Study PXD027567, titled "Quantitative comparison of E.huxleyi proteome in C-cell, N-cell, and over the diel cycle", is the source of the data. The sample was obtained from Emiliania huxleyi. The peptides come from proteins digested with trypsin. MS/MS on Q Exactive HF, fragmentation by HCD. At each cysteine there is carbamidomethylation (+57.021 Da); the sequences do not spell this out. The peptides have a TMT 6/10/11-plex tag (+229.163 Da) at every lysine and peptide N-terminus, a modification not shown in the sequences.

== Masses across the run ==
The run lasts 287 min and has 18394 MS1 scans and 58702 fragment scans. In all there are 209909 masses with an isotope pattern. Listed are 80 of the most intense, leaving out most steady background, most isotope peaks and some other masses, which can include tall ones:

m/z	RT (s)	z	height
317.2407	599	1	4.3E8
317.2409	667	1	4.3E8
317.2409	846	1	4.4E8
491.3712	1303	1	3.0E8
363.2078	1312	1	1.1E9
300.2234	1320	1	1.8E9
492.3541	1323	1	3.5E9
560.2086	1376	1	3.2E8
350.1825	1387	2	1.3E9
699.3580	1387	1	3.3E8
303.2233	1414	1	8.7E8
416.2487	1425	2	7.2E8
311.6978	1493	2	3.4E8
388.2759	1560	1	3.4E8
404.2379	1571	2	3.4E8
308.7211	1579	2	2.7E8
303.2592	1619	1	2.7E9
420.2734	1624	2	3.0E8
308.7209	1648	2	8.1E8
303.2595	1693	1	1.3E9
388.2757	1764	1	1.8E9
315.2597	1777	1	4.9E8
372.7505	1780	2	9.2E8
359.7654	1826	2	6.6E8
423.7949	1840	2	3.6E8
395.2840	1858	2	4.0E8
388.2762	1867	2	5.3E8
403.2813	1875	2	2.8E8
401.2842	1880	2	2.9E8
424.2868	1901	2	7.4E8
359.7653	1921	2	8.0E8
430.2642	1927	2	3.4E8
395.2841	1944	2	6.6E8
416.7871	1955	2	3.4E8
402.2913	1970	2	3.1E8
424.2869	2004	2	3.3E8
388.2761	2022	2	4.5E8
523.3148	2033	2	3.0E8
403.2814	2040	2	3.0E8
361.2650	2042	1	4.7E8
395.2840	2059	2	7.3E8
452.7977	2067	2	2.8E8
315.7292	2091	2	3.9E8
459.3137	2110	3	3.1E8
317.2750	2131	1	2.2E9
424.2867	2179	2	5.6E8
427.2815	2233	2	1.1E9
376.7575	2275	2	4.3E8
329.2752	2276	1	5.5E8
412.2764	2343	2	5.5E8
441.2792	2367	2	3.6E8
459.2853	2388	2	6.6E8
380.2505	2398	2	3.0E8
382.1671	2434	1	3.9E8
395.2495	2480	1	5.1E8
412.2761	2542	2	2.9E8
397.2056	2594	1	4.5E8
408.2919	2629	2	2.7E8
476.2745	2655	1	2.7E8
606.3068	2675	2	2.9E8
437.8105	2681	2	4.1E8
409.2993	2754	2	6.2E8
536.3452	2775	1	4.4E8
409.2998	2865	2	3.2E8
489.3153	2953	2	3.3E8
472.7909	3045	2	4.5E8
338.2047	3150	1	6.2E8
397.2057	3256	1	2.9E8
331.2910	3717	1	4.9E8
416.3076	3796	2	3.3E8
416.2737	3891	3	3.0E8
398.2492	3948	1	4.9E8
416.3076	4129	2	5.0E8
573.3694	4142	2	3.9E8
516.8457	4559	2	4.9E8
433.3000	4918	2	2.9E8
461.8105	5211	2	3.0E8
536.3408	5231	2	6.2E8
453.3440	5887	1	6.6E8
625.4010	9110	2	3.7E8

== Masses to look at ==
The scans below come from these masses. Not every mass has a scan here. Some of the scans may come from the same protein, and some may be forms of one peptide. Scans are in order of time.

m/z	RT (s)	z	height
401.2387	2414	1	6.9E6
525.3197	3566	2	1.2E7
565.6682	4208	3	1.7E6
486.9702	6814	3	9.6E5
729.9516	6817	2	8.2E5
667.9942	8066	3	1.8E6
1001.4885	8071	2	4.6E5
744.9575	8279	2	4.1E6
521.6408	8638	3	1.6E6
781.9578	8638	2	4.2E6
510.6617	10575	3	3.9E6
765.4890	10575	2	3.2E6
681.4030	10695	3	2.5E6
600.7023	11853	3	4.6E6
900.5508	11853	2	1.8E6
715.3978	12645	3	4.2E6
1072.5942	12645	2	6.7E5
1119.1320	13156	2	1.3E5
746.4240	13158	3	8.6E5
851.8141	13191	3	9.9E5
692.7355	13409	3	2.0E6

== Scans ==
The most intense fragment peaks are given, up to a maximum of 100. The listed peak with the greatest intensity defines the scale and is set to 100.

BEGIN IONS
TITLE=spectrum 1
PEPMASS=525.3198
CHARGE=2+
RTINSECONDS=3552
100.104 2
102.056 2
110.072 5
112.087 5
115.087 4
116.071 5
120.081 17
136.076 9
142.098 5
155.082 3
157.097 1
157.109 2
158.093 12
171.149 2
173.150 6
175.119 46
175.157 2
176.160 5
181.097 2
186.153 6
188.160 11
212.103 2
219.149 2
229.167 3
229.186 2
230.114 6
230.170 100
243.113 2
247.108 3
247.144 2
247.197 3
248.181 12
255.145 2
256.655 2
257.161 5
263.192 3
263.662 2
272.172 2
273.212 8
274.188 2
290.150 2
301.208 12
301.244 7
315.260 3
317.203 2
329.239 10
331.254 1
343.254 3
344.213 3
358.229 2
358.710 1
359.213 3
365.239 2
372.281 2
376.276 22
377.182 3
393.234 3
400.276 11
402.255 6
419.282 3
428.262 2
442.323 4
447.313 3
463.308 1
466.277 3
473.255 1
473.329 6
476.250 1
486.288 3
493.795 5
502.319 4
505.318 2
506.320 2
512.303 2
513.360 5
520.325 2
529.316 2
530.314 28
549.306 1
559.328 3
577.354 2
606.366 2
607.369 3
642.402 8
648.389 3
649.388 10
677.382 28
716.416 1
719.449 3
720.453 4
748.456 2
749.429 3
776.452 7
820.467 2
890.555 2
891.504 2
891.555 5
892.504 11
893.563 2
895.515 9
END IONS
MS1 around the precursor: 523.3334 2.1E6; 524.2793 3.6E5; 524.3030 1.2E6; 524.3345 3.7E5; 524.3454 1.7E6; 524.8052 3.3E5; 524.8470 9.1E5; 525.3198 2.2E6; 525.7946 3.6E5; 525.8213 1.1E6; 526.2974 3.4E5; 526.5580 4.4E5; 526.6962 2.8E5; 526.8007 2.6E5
Peptide call: ATQFVVR (98%)
Labelled peaks:
175.119  y(1)
274.188  y(2)
520.325  y(4)
648.389  y(5)
749.429  y(6)
301.208  b(1)
402.255  b(2)
530.314  b(3)
677.382  b(4)
776.452  b(5)
157.109  y(1)-H2O
158.093  y(1)-NH3
257.161  y(2)-NH3
512.303  b(3)-H2O
273.212  a(1)
502.319  a(3)
649.388  a(4)
748.456  a(5)
377.182  internal TQF
476.250  internal TQFV
112.087  Imm-R-NH3
120.081  Imm-F
230.170  tag ion

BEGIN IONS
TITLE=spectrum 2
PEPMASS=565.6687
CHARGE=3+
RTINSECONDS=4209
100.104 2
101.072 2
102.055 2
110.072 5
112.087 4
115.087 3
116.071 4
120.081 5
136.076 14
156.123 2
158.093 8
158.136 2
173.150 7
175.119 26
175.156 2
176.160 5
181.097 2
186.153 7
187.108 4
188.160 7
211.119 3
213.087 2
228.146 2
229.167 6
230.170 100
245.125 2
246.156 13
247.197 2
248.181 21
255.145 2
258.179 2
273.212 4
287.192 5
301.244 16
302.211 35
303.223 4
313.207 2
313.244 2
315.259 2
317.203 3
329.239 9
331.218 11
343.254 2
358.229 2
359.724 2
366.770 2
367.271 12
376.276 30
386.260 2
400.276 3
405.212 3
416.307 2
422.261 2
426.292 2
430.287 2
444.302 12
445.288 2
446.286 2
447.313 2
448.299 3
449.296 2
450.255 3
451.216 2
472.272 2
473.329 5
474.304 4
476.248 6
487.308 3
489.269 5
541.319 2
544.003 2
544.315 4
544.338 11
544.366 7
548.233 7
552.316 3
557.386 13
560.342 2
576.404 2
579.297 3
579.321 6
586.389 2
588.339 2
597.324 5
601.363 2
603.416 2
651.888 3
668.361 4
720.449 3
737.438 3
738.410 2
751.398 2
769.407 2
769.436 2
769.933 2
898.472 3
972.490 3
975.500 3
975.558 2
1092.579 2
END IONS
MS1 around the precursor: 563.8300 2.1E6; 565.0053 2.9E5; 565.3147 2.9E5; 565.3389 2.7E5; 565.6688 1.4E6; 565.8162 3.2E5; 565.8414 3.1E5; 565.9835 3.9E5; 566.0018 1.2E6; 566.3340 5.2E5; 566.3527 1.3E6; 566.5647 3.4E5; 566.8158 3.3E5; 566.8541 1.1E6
Peptide call: TILYQEDARK (99%)
Labelled peaks:
376.276  y(1)
603.416  y(3)
302.211  y(3)++
359.724  y(4)++
331.218  b(1)
444.302  b(2)
557.386  b(3)
720.449  b(4)
1092.579  b(7)
258.179  y(2)-NH3++
586.389  y(3)-NH3
426.292  b(2)-H2O
303.223  a(1)
416.307  a(2)
405.212  internal LYQ
101.072  Imm-Q
102.055  Imm-E
112.087  Imm-R-NH3
136.076  Imm-Y
230.170  tag ion

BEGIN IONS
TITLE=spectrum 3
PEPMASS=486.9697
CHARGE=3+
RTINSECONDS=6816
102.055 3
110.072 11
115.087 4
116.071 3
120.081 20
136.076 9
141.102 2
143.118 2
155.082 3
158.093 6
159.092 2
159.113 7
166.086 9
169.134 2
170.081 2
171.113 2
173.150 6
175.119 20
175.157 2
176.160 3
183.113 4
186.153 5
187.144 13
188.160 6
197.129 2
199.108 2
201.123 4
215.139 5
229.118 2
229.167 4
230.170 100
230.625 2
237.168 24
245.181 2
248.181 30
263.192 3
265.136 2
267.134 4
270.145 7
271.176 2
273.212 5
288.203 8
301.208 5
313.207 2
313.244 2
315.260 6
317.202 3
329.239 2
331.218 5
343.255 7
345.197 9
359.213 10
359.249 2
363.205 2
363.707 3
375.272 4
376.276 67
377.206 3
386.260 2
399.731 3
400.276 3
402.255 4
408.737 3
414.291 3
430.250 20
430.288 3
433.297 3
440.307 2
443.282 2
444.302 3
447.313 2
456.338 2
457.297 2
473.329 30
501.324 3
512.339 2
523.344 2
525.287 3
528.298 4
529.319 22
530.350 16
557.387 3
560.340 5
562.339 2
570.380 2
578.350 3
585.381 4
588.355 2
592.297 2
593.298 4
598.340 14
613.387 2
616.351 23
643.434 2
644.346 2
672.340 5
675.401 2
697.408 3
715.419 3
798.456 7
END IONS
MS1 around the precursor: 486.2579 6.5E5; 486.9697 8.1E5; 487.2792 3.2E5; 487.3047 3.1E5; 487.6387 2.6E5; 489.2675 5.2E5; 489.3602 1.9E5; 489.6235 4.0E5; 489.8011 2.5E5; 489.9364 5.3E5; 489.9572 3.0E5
Peptide call: EAVSVTLGPK (99%)
Labelled peaks:
376.276  y(1)
473.329  y(2)
237.168  y(2)++
530.350  y(3)
643.434  y(4)
359.213  b(1)
430.250  b(2)
529.319  b(3)
616.351  b(4)
715.419  b(5)
359.249  y(1)-NH3
512.339  y(3)-H2O
598.340  b(4)-H2O
697.408  b(5)-H2O
798.456  b(6)-H2O
331.218  a(1)
402.255  a(2)
501.324  a(3)
588.355  a(4)
102.055  Imm-E
230.170  tag ion

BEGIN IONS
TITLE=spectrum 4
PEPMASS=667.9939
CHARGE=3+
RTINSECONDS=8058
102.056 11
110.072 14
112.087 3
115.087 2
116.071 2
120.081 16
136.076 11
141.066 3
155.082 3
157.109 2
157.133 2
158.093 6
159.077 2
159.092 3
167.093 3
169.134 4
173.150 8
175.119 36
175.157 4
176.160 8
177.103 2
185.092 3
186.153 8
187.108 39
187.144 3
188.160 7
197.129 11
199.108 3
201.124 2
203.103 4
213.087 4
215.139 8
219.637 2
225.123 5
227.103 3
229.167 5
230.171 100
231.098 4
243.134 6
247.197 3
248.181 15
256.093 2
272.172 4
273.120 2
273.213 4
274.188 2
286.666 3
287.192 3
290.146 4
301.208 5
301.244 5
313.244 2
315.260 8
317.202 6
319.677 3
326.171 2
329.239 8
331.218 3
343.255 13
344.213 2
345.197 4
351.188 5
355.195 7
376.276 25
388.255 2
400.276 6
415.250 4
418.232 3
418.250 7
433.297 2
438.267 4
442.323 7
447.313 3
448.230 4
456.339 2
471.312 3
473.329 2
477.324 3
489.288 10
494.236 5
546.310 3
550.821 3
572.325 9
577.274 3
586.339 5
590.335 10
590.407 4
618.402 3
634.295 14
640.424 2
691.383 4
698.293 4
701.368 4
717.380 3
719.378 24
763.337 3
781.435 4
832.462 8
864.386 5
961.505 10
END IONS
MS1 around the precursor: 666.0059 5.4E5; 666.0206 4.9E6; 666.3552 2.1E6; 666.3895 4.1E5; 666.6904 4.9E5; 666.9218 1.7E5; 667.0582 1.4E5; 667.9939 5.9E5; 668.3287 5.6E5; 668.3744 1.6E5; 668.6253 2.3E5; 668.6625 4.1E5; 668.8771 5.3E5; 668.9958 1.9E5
Peptide call: STATELEITEGM(ox)GFDR (99%)
Labelled peaks:
175.119  y(1)
290.146  y(2)
494.236  y(4)
698.293  y(6)
317.202  b(1)
418.250  b(2)
489.288  b(3)
590.335  b(4)
719.378  b(5)
832.462  b(6)
961.505  b(7)
157.109  y(1)-H2O
158.093  y(1)-NH3
273.120  y(2)-NH3
577.274  y(5)-CH4SO
634.295  y(6)-CH4SO
763.337  y(7)-CH4SO
864.386  y(8)-CH4SO
572.325  b(4)-H2O
701.368  b(5)-H2O
691.383  a(5)
102.056  Imm-E
112.087  Imm-R-NH3
120.081  Imm-F
230.171  tag ion

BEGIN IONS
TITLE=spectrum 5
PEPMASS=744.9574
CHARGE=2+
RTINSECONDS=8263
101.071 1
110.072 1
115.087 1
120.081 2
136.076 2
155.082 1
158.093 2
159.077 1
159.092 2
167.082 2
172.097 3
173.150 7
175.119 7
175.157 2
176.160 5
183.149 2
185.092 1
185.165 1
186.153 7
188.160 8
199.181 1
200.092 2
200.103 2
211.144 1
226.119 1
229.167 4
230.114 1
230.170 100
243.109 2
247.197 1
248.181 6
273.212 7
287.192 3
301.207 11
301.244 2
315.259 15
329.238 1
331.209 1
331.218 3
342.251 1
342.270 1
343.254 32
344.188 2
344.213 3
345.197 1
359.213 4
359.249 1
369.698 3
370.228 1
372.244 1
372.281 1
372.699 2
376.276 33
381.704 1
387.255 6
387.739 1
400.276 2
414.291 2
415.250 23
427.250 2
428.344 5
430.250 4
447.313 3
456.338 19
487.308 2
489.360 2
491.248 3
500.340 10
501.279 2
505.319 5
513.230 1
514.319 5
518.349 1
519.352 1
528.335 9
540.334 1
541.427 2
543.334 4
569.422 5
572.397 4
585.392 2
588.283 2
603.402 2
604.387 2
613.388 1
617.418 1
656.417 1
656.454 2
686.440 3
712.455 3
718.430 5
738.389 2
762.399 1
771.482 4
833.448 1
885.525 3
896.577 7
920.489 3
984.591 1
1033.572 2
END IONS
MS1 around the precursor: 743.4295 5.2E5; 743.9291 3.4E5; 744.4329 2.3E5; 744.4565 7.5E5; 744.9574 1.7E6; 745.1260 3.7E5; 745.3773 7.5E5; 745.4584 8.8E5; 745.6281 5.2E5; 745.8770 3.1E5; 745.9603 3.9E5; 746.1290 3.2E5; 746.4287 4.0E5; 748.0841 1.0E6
Peptide call: LIISDNVEK (99%)
Labelled peaks:
376.276  y(1)
505.319  y(2)
604.387  y(3)
718.430  y(4)
920.489  y(6)
1033.572  y(7)
343.254  b(1)
456.338  b(2)
569.422  b(3)
656.454  b(4)
771.482  b(5)
885.525  b(6)
984.591  b(7)
359.249  y(1)-NH3
487.308  y(2)-H2O
315.259  a(1)
428.344  a(2)
541.427  a(3)
230.170  tag ion

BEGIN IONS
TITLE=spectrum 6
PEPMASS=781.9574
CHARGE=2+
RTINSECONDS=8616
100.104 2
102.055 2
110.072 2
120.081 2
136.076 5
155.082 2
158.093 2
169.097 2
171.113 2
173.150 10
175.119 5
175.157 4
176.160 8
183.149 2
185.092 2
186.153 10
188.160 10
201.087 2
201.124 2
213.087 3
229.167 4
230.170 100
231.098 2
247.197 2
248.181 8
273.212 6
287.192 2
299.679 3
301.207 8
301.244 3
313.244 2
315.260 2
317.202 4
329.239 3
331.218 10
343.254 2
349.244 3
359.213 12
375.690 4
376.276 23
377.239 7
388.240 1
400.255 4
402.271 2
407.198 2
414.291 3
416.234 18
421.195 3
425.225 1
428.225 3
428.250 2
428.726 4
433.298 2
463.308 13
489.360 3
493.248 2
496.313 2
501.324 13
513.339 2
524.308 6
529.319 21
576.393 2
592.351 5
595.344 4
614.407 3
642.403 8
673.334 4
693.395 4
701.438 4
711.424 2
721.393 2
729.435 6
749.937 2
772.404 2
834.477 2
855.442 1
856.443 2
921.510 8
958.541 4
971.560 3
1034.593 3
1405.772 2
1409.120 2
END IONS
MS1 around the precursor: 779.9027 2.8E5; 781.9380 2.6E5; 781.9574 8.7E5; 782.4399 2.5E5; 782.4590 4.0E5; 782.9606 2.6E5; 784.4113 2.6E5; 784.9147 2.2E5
Peptide call: EGLISLEESK (99%)
Labelled peaks:
376.276  y(1)
463.308  y(2)
592.351  y(3)
721.393  y(4)
834.477  y(5)
921.510  y(6)
1034.593  y(7)
359.213  b(1)
416.234  b(2)
529.319  b(3)
642.403  b(4)
729.435  b(5)
971.560  b(7)
711.424  b(5)-H2O
331.218  a(1)
388.240  a(2)
501.324  a(3)
614.407  a(4)
701.438  a(5)
102.055  Imm-E
230.170  tag ion

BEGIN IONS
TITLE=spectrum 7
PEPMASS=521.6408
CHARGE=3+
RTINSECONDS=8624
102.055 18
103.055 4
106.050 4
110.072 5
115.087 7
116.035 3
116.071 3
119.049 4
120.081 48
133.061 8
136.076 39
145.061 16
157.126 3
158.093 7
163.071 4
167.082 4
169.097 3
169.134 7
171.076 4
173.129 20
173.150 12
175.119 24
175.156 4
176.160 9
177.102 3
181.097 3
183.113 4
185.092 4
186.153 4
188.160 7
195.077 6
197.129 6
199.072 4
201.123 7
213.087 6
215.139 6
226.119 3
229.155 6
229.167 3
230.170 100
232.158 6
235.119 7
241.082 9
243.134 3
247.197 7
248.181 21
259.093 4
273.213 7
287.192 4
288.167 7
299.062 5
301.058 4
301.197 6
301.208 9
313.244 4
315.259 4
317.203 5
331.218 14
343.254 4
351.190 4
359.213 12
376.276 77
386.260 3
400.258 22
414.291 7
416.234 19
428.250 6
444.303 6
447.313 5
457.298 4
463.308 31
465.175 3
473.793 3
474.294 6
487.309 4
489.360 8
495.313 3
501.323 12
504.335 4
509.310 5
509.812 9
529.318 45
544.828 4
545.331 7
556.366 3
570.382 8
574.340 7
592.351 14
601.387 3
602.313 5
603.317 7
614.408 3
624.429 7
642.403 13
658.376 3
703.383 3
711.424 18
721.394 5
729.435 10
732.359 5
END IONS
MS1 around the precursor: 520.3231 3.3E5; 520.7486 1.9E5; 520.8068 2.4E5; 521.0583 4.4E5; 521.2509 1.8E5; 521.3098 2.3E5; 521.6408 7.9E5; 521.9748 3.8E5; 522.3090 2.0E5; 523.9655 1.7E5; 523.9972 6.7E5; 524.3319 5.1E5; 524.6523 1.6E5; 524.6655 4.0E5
Same neutral mass as scan 6, at another charge and at about the same time. Shared peaks include that scan's b(2), b(3), b(4), b(5), y(1), y(2), y(3) and y(4).
Peptide call: EGLISLEESK (99%)
Labelled peaks:
376.276  y(1)
463.308  y(2)
232.158  y(2)++
592.351  y(3)
721.394  y(4)
574.340  y(8)++
359.213  b(1)
416.234  b(2)
529.318  b(3)
642.403  b(4)
729.435  b(5)
288.167  y(3)-NH3++
703.383  y(4)-H2O
711.424  b(5)-H2O
331.218  a(1)
501.323  a(3)
614.408  a(4)
102.055  Imm-E
230.170  tag ion

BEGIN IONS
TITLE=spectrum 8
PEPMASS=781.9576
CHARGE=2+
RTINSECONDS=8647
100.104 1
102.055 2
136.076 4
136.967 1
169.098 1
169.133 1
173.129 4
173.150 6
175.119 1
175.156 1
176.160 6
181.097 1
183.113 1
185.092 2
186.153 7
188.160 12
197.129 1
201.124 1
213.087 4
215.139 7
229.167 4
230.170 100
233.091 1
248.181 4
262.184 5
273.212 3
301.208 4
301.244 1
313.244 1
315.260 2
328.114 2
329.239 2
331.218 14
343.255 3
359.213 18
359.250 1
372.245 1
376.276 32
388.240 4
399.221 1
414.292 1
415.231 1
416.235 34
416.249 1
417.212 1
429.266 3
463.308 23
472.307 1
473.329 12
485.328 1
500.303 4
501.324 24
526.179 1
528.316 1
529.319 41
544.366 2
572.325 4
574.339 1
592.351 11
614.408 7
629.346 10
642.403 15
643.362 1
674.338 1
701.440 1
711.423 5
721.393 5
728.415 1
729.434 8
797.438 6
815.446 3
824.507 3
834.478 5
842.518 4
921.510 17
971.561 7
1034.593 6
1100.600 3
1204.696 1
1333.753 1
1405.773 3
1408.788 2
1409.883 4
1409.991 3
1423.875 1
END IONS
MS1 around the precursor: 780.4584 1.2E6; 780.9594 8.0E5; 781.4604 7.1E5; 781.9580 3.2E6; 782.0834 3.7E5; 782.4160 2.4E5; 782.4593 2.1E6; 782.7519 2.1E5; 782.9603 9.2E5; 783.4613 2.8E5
The same neutral mass as scan 7, in a different charge state and at about the same time. Recurring here: that scan's b(3), b(4), b(5), y(1), y(2), y(3), y(4) and y(8)++.
Peptide call: EGLISLEESK (99%)
Labelled peaks:
376.276  y(1)
463.308  y(2)
592.351  y(3)
721.393  y(4)
834.478  y(5)
921.510  y(6)
1034.593  y(7)
574.339  y(8)++
1204.696  y(9)
359.213  b(1)
416.235  b(2)
529.319  b(3)
642.403  b(4)
729.434  b(5)
842.518  b(6)
971.561  b(7)
1100.600  b(8)
359.250  y(1)-NH3
711.423  b(5)-H2O
824.507  b(6)-H2O
331.218  a(1)
388.240  a(2)
501.324  a(3)
614.408  a(4)
701.440  a(5)
173.129  internal IS-CO
183.113  internal IS-H2O
201.124  internal IS
102.055  Imm-E
230.170  tag ion

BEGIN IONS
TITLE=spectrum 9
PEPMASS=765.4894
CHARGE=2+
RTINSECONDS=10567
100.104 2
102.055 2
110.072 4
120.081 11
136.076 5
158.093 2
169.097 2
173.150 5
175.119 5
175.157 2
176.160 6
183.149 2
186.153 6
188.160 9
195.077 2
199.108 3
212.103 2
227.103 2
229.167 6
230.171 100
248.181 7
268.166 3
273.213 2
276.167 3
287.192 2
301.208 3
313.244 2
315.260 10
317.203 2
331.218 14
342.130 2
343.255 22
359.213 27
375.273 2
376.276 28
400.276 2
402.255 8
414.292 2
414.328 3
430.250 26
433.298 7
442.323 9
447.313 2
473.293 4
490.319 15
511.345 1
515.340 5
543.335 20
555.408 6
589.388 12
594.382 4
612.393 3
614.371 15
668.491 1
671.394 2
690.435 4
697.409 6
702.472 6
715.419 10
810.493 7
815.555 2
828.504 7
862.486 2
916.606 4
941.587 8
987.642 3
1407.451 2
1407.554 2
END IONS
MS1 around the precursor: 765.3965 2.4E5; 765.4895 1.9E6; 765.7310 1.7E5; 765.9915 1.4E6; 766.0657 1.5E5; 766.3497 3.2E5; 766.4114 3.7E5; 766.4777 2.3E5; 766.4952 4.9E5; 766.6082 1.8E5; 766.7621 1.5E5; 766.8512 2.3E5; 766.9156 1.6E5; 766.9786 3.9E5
Peptide call: EALATLIVNK (99%)
Labelled peaks:
376.276  y(1)
490.319  y(2)
589.388  y(3)
702.472  y(4)
815.555  y(5)
916.606  y(6)
987.642  y(7)
359.213  b(1)
430.250  b(2)
543.335  b(3)
614.371  b(4)
715.419  b(5)
828.504  b(6)
941.587  b(7)
473.293  y(2)-NH3
697.409  b(5)-H2O
810.493  b(6)-H2O
331.218  a(1)
402.255  a(2)
515.340  a(3)
102.055  Imm-E
230.171  tag ion

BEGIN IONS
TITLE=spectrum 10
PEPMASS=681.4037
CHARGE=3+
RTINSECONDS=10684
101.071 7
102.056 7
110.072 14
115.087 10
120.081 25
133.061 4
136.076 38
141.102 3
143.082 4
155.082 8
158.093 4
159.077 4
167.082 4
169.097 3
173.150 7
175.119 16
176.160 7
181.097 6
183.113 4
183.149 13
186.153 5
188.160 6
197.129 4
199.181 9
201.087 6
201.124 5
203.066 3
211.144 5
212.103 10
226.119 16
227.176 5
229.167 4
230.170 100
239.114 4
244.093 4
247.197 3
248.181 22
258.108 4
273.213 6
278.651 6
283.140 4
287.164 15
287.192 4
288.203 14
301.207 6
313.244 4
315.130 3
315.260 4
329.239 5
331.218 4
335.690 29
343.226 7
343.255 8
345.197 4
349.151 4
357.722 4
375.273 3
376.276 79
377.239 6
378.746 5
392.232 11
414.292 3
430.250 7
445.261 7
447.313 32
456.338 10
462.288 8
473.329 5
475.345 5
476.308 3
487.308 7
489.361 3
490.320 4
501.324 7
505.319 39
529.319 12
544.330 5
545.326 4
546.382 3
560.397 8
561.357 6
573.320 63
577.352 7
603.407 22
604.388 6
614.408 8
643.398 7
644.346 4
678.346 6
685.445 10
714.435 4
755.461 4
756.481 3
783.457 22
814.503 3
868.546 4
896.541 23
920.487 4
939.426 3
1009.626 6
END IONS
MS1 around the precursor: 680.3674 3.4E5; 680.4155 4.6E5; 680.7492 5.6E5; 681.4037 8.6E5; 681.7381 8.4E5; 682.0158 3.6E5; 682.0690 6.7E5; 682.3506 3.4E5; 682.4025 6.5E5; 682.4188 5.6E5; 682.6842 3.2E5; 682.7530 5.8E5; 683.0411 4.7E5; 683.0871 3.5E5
Compared with scan 5, the neutral mass is about 553.29 Da heavier. The peaks in common include scan 5's y(1), y(2), y(3) and y(6). Moved by the same mass: scan 5's b(1) to 896.541 (b(6) here), b(2) to 1009.626 (b(7) here).
Peptide call: TNQPLLIISDNVEK (99%)
Labelled peaks:
376.276  y(1)
505.319  y(2)
604.388  y(3)
920.487  y(6)
331.218  b(1)
445.261  b(2)
573.320  b(3)
783.457  b(5)
896.541  b(6)
1009.626  b(7)
487.308  y(2)-H2O
545.326  a(3)
755.461  a(5)
868.546  a(6)
101.071  Imm-Q
102.056  Imm-E
230.170  tag ion

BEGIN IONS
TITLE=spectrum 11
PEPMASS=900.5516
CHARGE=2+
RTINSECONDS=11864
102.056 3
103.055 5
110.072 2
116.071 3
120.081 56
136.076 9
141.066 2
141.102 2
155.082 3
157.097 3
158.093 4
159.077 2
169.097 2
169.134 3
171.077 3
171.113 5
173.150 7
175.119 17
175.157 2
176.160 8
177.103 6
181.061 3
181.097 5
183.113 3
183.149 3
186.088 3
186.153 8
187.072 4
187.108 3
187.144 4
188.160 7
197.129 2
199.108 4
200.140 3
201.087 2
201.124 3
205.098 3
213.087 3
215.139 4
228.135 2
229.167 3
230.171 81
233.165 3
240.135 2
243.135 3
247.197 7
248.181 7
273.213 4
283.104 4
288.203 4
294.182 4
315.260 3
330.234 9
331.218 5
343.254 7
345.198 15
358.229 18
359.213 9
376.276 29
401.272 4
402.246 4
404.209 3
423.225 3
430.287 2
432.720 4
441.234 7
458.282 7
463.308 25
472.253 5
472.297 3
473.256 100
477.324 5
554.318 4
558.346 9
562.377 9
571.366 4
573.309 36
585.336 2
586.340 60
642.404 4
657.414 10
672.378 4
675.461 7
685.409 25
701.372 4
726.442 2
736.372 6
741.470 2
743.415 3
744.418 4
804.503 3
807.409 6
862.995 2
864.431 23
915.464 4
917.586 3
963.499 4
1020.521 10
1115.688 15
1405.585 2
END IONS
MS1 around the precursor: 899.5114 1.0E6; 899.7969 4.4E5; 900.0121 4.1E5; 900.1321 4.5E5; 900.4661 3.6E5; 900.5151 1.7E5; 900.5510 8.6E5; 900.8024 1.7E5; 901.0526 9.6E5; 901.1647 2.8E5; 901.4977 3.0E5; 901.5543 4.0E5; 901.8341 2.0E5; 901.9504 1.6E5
Peptide call: QDLVPTLELVSK (99%)
Labelled peaks:
376.276  y(1)
463.308  y(2)
562.377  y(3)
675.461  y(4)
804.503  y(5)
917.586  y(6)
1115.688  y(8)
558.346  y(8)++
358.229  b(1)
473.256  b(2)
586.340  b(3)
685.409  b(4)
330.234  a(1)
657.414  a(4)
441.234  internal PTLE
554.318  internal PTLEL
102.056  Imm-E
230.171  tag ion

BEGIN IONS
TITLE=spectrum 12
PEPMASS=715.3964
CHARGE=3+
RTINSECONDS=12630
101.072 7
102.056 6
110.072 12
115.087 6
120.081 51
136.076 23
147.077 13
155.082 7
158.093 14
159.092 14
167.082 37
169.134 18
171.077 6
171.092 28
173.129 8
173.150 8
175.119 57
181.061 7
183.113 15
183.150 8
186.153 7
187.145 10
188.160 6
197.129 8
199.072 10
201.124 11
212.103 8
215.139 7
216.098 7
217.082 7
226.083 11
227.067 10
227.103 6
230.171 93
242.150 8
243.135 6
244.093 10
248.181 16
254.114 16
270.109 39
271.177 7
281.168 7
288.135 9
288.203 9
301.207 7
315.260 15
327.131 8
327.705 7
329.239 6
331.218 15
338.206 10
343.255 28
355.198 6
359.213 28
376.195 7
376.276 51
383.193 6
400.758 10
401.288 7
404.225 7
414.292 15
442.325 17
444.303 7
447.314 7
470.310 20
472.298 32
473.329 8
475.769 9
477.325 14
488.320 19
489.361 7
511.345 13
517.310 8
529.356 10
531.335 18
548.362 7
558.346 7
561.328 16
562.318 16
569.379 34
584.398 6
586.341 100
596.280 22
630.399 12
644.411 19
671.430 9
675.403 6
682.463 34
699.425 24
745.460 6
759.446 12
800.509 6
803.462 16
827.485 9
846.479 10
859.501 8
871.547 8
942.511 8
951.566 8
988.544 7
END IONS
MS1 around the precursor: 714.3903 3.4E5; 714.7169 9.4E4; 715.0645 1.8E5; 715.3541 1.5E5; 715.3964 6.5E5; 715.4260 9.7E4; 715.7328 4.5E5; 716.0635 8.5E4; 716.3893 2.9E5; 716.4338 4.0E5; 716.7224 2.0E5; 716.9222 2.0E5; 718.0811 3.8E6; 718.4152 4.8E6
Peptide call: EINLQDTLENTGVSLIR (99%)
Labelled peaks:
175.119  y(1)
288.203  y(2)
401.288  y(3)
488.320  y(4)
644.411  y(6)
745.460  y(7)
859.501  y(8)
988.544  y(9)
359.213  b(1)
472.298  b(2)
586.341  b(3)
699.425  b(4)
827.485  b(5)
942.511  b(6)
158.093  y(1)-NH3
271.177  y(2)-NH3
470.310  y(4)-H2O
569.379  y(5)-H2O
331.218  a(1)
444.303  a(2)
558.346  a(3)
671.430  a(4)
101.072  Imm-Q
102.056  Imm-E
230.171  tag ion

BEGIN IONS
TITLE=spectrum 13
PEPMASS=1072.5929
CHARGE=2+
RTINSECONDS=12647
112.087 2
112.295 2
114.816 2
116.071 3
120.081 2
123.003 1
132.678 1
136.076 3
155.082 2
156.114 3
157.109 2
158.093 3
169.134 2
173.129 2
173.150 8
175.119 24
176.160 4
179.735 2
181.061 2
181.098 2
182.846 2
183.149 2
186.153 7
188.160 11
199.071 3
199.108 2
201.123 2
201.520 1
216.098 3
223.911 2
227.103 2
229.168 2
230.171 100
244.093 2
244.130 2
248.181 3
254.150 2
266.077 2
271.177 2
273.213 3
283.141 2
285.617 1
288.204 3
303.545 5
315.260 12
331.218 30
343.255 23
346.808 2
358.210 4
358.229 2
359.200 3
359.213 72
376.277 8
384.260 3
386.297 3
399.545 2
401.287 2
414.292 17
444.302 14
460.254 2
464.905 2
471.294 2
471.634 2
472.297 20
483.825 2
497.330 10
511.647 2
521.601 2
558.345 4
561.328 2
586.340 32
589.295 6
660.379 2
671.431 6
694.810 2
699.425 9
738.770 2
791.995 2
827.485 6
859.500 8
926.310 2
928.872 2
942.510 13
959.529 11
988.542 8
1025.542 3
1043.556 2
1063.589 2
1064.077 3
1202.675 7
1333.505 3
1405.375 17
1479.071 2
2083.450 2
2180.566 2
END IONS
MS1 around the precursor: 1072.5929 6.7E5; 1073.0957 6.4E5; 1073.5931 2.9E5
The same neutral mass as scan 12, at another charge and at about the same time. Recurring here: scan 12's b(4), b(5), b(6), y(1), y(2), y(3), y(8) and y(9).
Peptide call: EINLQDTLENTGVSLIR (99%)
Labelled peaks:
175.119  y(1)
288.204  y(2)
401.287  y(3)
859.500  y(8)
988.542  y(9)
1202.675  y(11)
359.213  b(1)
472.297  b(2)
586.340  b(3)
699.425  b(4)
827.485  b(5)
942.510  b(6)
1043.556  b(7)
157.109  y(1)-H2O
158.093  y(1)-NH3
271.177  y(2)-NH3
384.260  y(3)-NH3
471.294  y(4)-NH3
1025.542  b(7)-H2O
331.218  a(1)
444.302  a(2)
558.345  a(3)
671.431  a(4)
1063.589  p-H2O++
1064.077  p-NH3++
173.129  internal SL-CO
201.123  internal SL
216.098  internal NT
244.093  internal QD
244.130  internal GVS
112.087  Imm-R-NH3
230.171  tag ion

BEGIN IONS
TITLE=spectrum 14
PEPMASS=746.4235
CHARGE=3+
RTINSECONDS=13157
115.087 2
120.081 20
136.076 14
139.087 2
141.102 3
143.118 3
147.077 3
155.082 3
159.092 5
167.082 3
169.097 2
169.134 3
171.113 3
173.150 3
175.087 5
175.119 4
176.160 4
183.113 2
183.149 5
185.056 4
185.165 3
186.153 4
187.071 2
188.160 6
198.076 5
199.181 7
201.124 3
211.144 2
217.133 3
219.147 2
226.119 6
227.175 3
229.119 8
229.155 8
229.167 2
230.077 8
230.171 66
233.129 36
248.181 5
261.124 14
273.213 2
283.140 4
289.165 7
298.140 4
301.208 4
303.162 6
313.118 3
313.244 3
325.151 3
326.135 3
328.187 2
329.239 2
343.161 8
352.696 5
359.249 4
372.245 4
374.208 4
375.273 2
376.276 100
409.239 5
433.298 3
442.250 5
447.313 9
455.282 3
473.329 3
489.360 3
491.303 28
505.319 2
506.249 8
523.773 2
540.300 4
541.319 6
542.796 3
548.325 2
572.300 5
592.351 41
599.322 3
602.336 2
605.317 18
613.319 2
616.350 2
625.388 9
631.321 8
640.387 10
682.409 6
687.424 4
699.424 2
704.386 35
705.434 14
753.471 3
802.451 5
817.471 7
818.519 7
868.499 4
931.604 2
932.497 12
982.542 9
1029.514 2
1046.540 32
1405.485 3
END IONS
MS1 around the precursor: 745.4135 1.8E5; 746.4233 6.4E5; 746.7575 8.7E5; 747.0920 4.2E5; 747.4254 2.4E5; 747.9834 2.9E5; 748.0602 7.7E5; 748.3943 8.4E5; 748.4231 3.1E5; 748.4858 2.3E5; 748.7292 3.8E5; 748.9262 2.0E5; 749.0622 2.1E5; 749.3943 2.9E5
Peptide call: M(ox)EVVLDNPYILLTDK (99%)
Labelled peaks:
376.276  y(1)
491.303  y(2)
592.351  y(3)
705.434  y(4)
818.519  y(5)
931.604  y(6)
506.249  b(2)
605.317  b(3)
704.386  b(4)
817.471  b(5)
932.497  b(6)
1046.540  b(7)
359.249  y(1)-NH3
687.424  y(4)-H2O
442.250  b(2)-CH4SO
541.319  b(3)-CH4SO
640.387  b(4)-CH4SO
753.471  b(5)-CH4SO
868.499  b(6)-CH4SO
982.542  b(7)-CH4SO
1029.514  b(7)-NH3
199.181  internal IL-CO
201.124  internal EV-CO
227.175  internal IL
229.119  internal EV
230.077  internal DN
233.129  internal PY-CO
261.124  internal PY
328.187  internal EVV
343.161  internal LDN
374.208  internal PYI
136.076  Imm-Y
230.171  tag ion

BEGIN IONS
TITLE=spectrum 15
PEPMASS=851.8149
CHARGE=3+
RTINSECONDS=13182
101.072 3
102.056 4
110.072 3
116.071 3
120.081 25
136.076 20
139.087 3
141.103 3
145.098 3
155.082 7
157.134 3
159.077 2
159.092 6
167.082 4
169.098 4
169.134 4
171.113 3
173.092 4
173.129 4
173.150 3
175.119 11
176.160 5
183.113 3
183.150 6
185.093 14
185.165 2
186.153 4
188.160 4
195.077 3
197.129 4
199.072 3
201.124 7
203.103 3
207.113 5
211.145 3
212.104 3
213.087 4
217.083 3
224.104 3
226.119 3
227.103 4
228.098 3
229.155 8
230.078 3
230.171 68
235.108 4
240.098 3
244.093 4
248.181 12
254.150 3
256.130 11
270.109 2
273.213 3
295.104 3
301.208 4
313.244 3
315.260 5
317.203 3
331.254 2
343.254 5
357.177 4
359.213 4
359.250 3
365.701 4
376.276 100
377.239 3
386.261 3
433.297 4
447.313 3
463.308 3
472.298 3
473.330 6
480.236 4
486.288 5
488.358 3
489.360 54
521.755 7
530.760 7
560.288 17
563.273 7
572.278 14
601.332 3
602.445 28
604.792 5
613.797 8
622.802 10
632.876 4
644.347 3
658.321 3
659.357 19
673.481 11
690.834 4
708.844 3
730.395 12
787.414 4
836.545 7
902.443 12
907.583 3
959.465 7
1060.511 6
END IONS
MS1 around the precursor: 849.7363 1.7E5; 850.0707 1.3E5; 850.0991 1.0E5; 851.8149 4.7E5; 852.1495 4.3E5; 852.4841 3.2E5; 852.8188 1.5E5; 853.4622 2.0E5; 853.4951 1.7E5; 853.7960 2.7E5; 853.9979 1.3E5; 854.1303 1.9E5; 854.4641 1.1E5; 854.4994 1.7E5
Peptide call: TNDVAGDGTTTATVLAYAIIK (99%)
Labelled peaks:
376.276  y(1)
489.360  y(2)
602.445  y(3)
673.481  y(4)
836.545  y(5)
907.583  y(6)
560.288  b(3)
659.357  b(4)
730.395  b(5)
787.414  b(6)
902.443  b(7)
959.465  b(8)
1060.511  b(9)
359.250  y(1)-NH3
230.078  internal GDG
244.093  internal AGD
136.076  Imm-Y
230.171  tag ion

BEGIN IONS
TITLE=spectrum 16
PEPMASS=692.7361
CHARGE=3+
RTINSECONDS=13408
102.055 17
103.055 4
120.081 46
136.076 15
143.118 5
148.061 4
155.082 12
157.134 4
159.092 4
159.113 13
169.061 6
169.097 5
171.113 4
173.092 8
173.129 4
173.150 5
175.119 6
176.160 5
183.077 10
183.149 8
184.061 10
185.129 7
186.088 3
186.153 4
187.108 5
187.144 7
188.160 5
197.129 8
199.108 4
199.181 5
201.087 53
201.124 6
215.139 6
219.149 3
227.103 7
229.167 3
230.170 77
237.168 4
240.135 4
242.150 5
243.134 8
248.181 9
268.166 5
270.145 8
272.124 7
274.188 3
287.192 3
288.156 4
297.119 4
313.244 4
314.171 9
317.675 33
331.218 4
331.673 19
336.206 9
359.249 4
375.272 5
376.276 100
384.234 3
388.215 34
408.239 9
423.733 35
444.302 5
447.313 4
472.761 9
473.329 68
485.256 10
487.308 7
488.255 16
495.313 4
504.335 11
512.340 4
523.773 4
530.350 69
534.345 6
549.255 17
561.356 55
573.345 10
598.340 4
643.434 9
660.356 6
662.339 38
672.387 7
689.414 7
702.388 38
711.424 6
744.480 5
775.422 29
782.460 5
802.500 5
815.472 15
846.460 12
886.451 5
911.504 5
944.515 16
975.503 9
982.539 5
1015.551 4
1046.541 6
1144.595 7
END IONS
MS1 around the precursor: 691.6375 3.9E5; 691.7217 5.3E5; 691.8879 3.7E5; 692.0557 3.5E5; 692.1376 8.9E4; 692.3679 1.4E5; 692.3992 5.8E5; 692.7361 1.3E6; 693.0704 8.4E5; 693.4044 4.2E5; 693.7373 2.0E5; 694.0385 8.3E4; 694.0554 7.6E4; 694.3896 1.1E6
Peptide call: GM(ox)DILAEAVSVTLGPK as its M+1 isotope (99%)
Labelled peaks:
376.276  y(1)
473.329  y(2)
237.168  y(2)++
530.350  y(3)
643.434  y(4)
744.480  y(5)
287.192  b(1)
549.255  b(3)
662.339  b(4)
775.422  b(5)
846.460  b(6)
975.503  b(7)
1046.541  b(8)
359.249  y(1)-NH3
512.340  y(3)-H2O
485.256  b(3)-CH4SO
598.340  b(4)-CH4SO
711.424  b(5)-CH4SO
782.460  b(6)-CH4SO
911.504  b(7)-CH4SO
982.539  b(8)-CH4SO
268.166  internal LGP
270.145  internal SVT-H2O
272.124  internal AEA
288.156  internal SVT
314.171  internal LAE
102.055  Imm-E
230.170  tag ion

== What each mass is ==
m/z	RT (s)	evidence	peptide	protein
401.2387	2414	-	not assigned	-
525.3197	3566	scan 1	ATQFVVR	groEL
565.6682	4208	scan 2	TILYQEDARK	groEL
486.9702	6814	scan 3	EAVSVTLGPK	groEL
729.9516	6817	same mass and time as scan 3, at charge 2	EAVSVTLGPK	groEL
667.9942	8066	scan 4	STATELEITEGM(ox)GFDR	groEL
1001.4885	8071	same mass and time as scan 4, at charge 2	STATELEITEGM(ox)GFDR	groEL
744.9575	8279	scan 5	LIISDNVEK	groEL
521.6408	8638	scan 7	EGLISLEESK	groEL
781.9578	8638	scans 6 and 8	EGLISLEESK	groEL
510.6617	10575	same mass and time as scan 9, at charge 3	EALATLIVNK	groEL
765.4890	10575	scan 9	EALATLIVNK	groEL
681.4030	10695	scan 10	TNQPLLIISDNVEK	groEL
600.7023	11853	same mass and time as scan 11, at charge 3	QDLVPTLELVSK	groEL
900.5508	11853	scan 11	QDLVPTLELVSK	groEL
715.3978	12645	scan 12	EINLQDTLENTGVSLIR	groEL
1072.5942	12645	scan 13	EINLQDTLENTGVSLIR	groEL
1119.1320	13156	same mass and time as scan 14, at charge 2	M(ox)EVVLDNPYILLTDK	groEL
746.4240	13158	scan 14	M(ox)EVVLDNPYILLTDK	groEL
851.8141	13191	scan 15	TNDVAGDGTTTATVLAYAIIK	groEL
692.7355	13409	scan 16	GM(ox)DILAEAVSVTLGPK as its M+1 isotope	groEL

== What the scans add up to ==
- Scans 1, 2, 3, 4, 5, 6, 7, 8, 9, 10, 11, 12, 13, 14, 15 and 16: 13 peptides of Chaperonin GroEL, chloroplastic (groEL, Q4G3D5). These scans cover residues 5-14, 19-34, 59-75, 81-101, 123-129, 172-197, 211-225 and 232-267 of its 531 residues.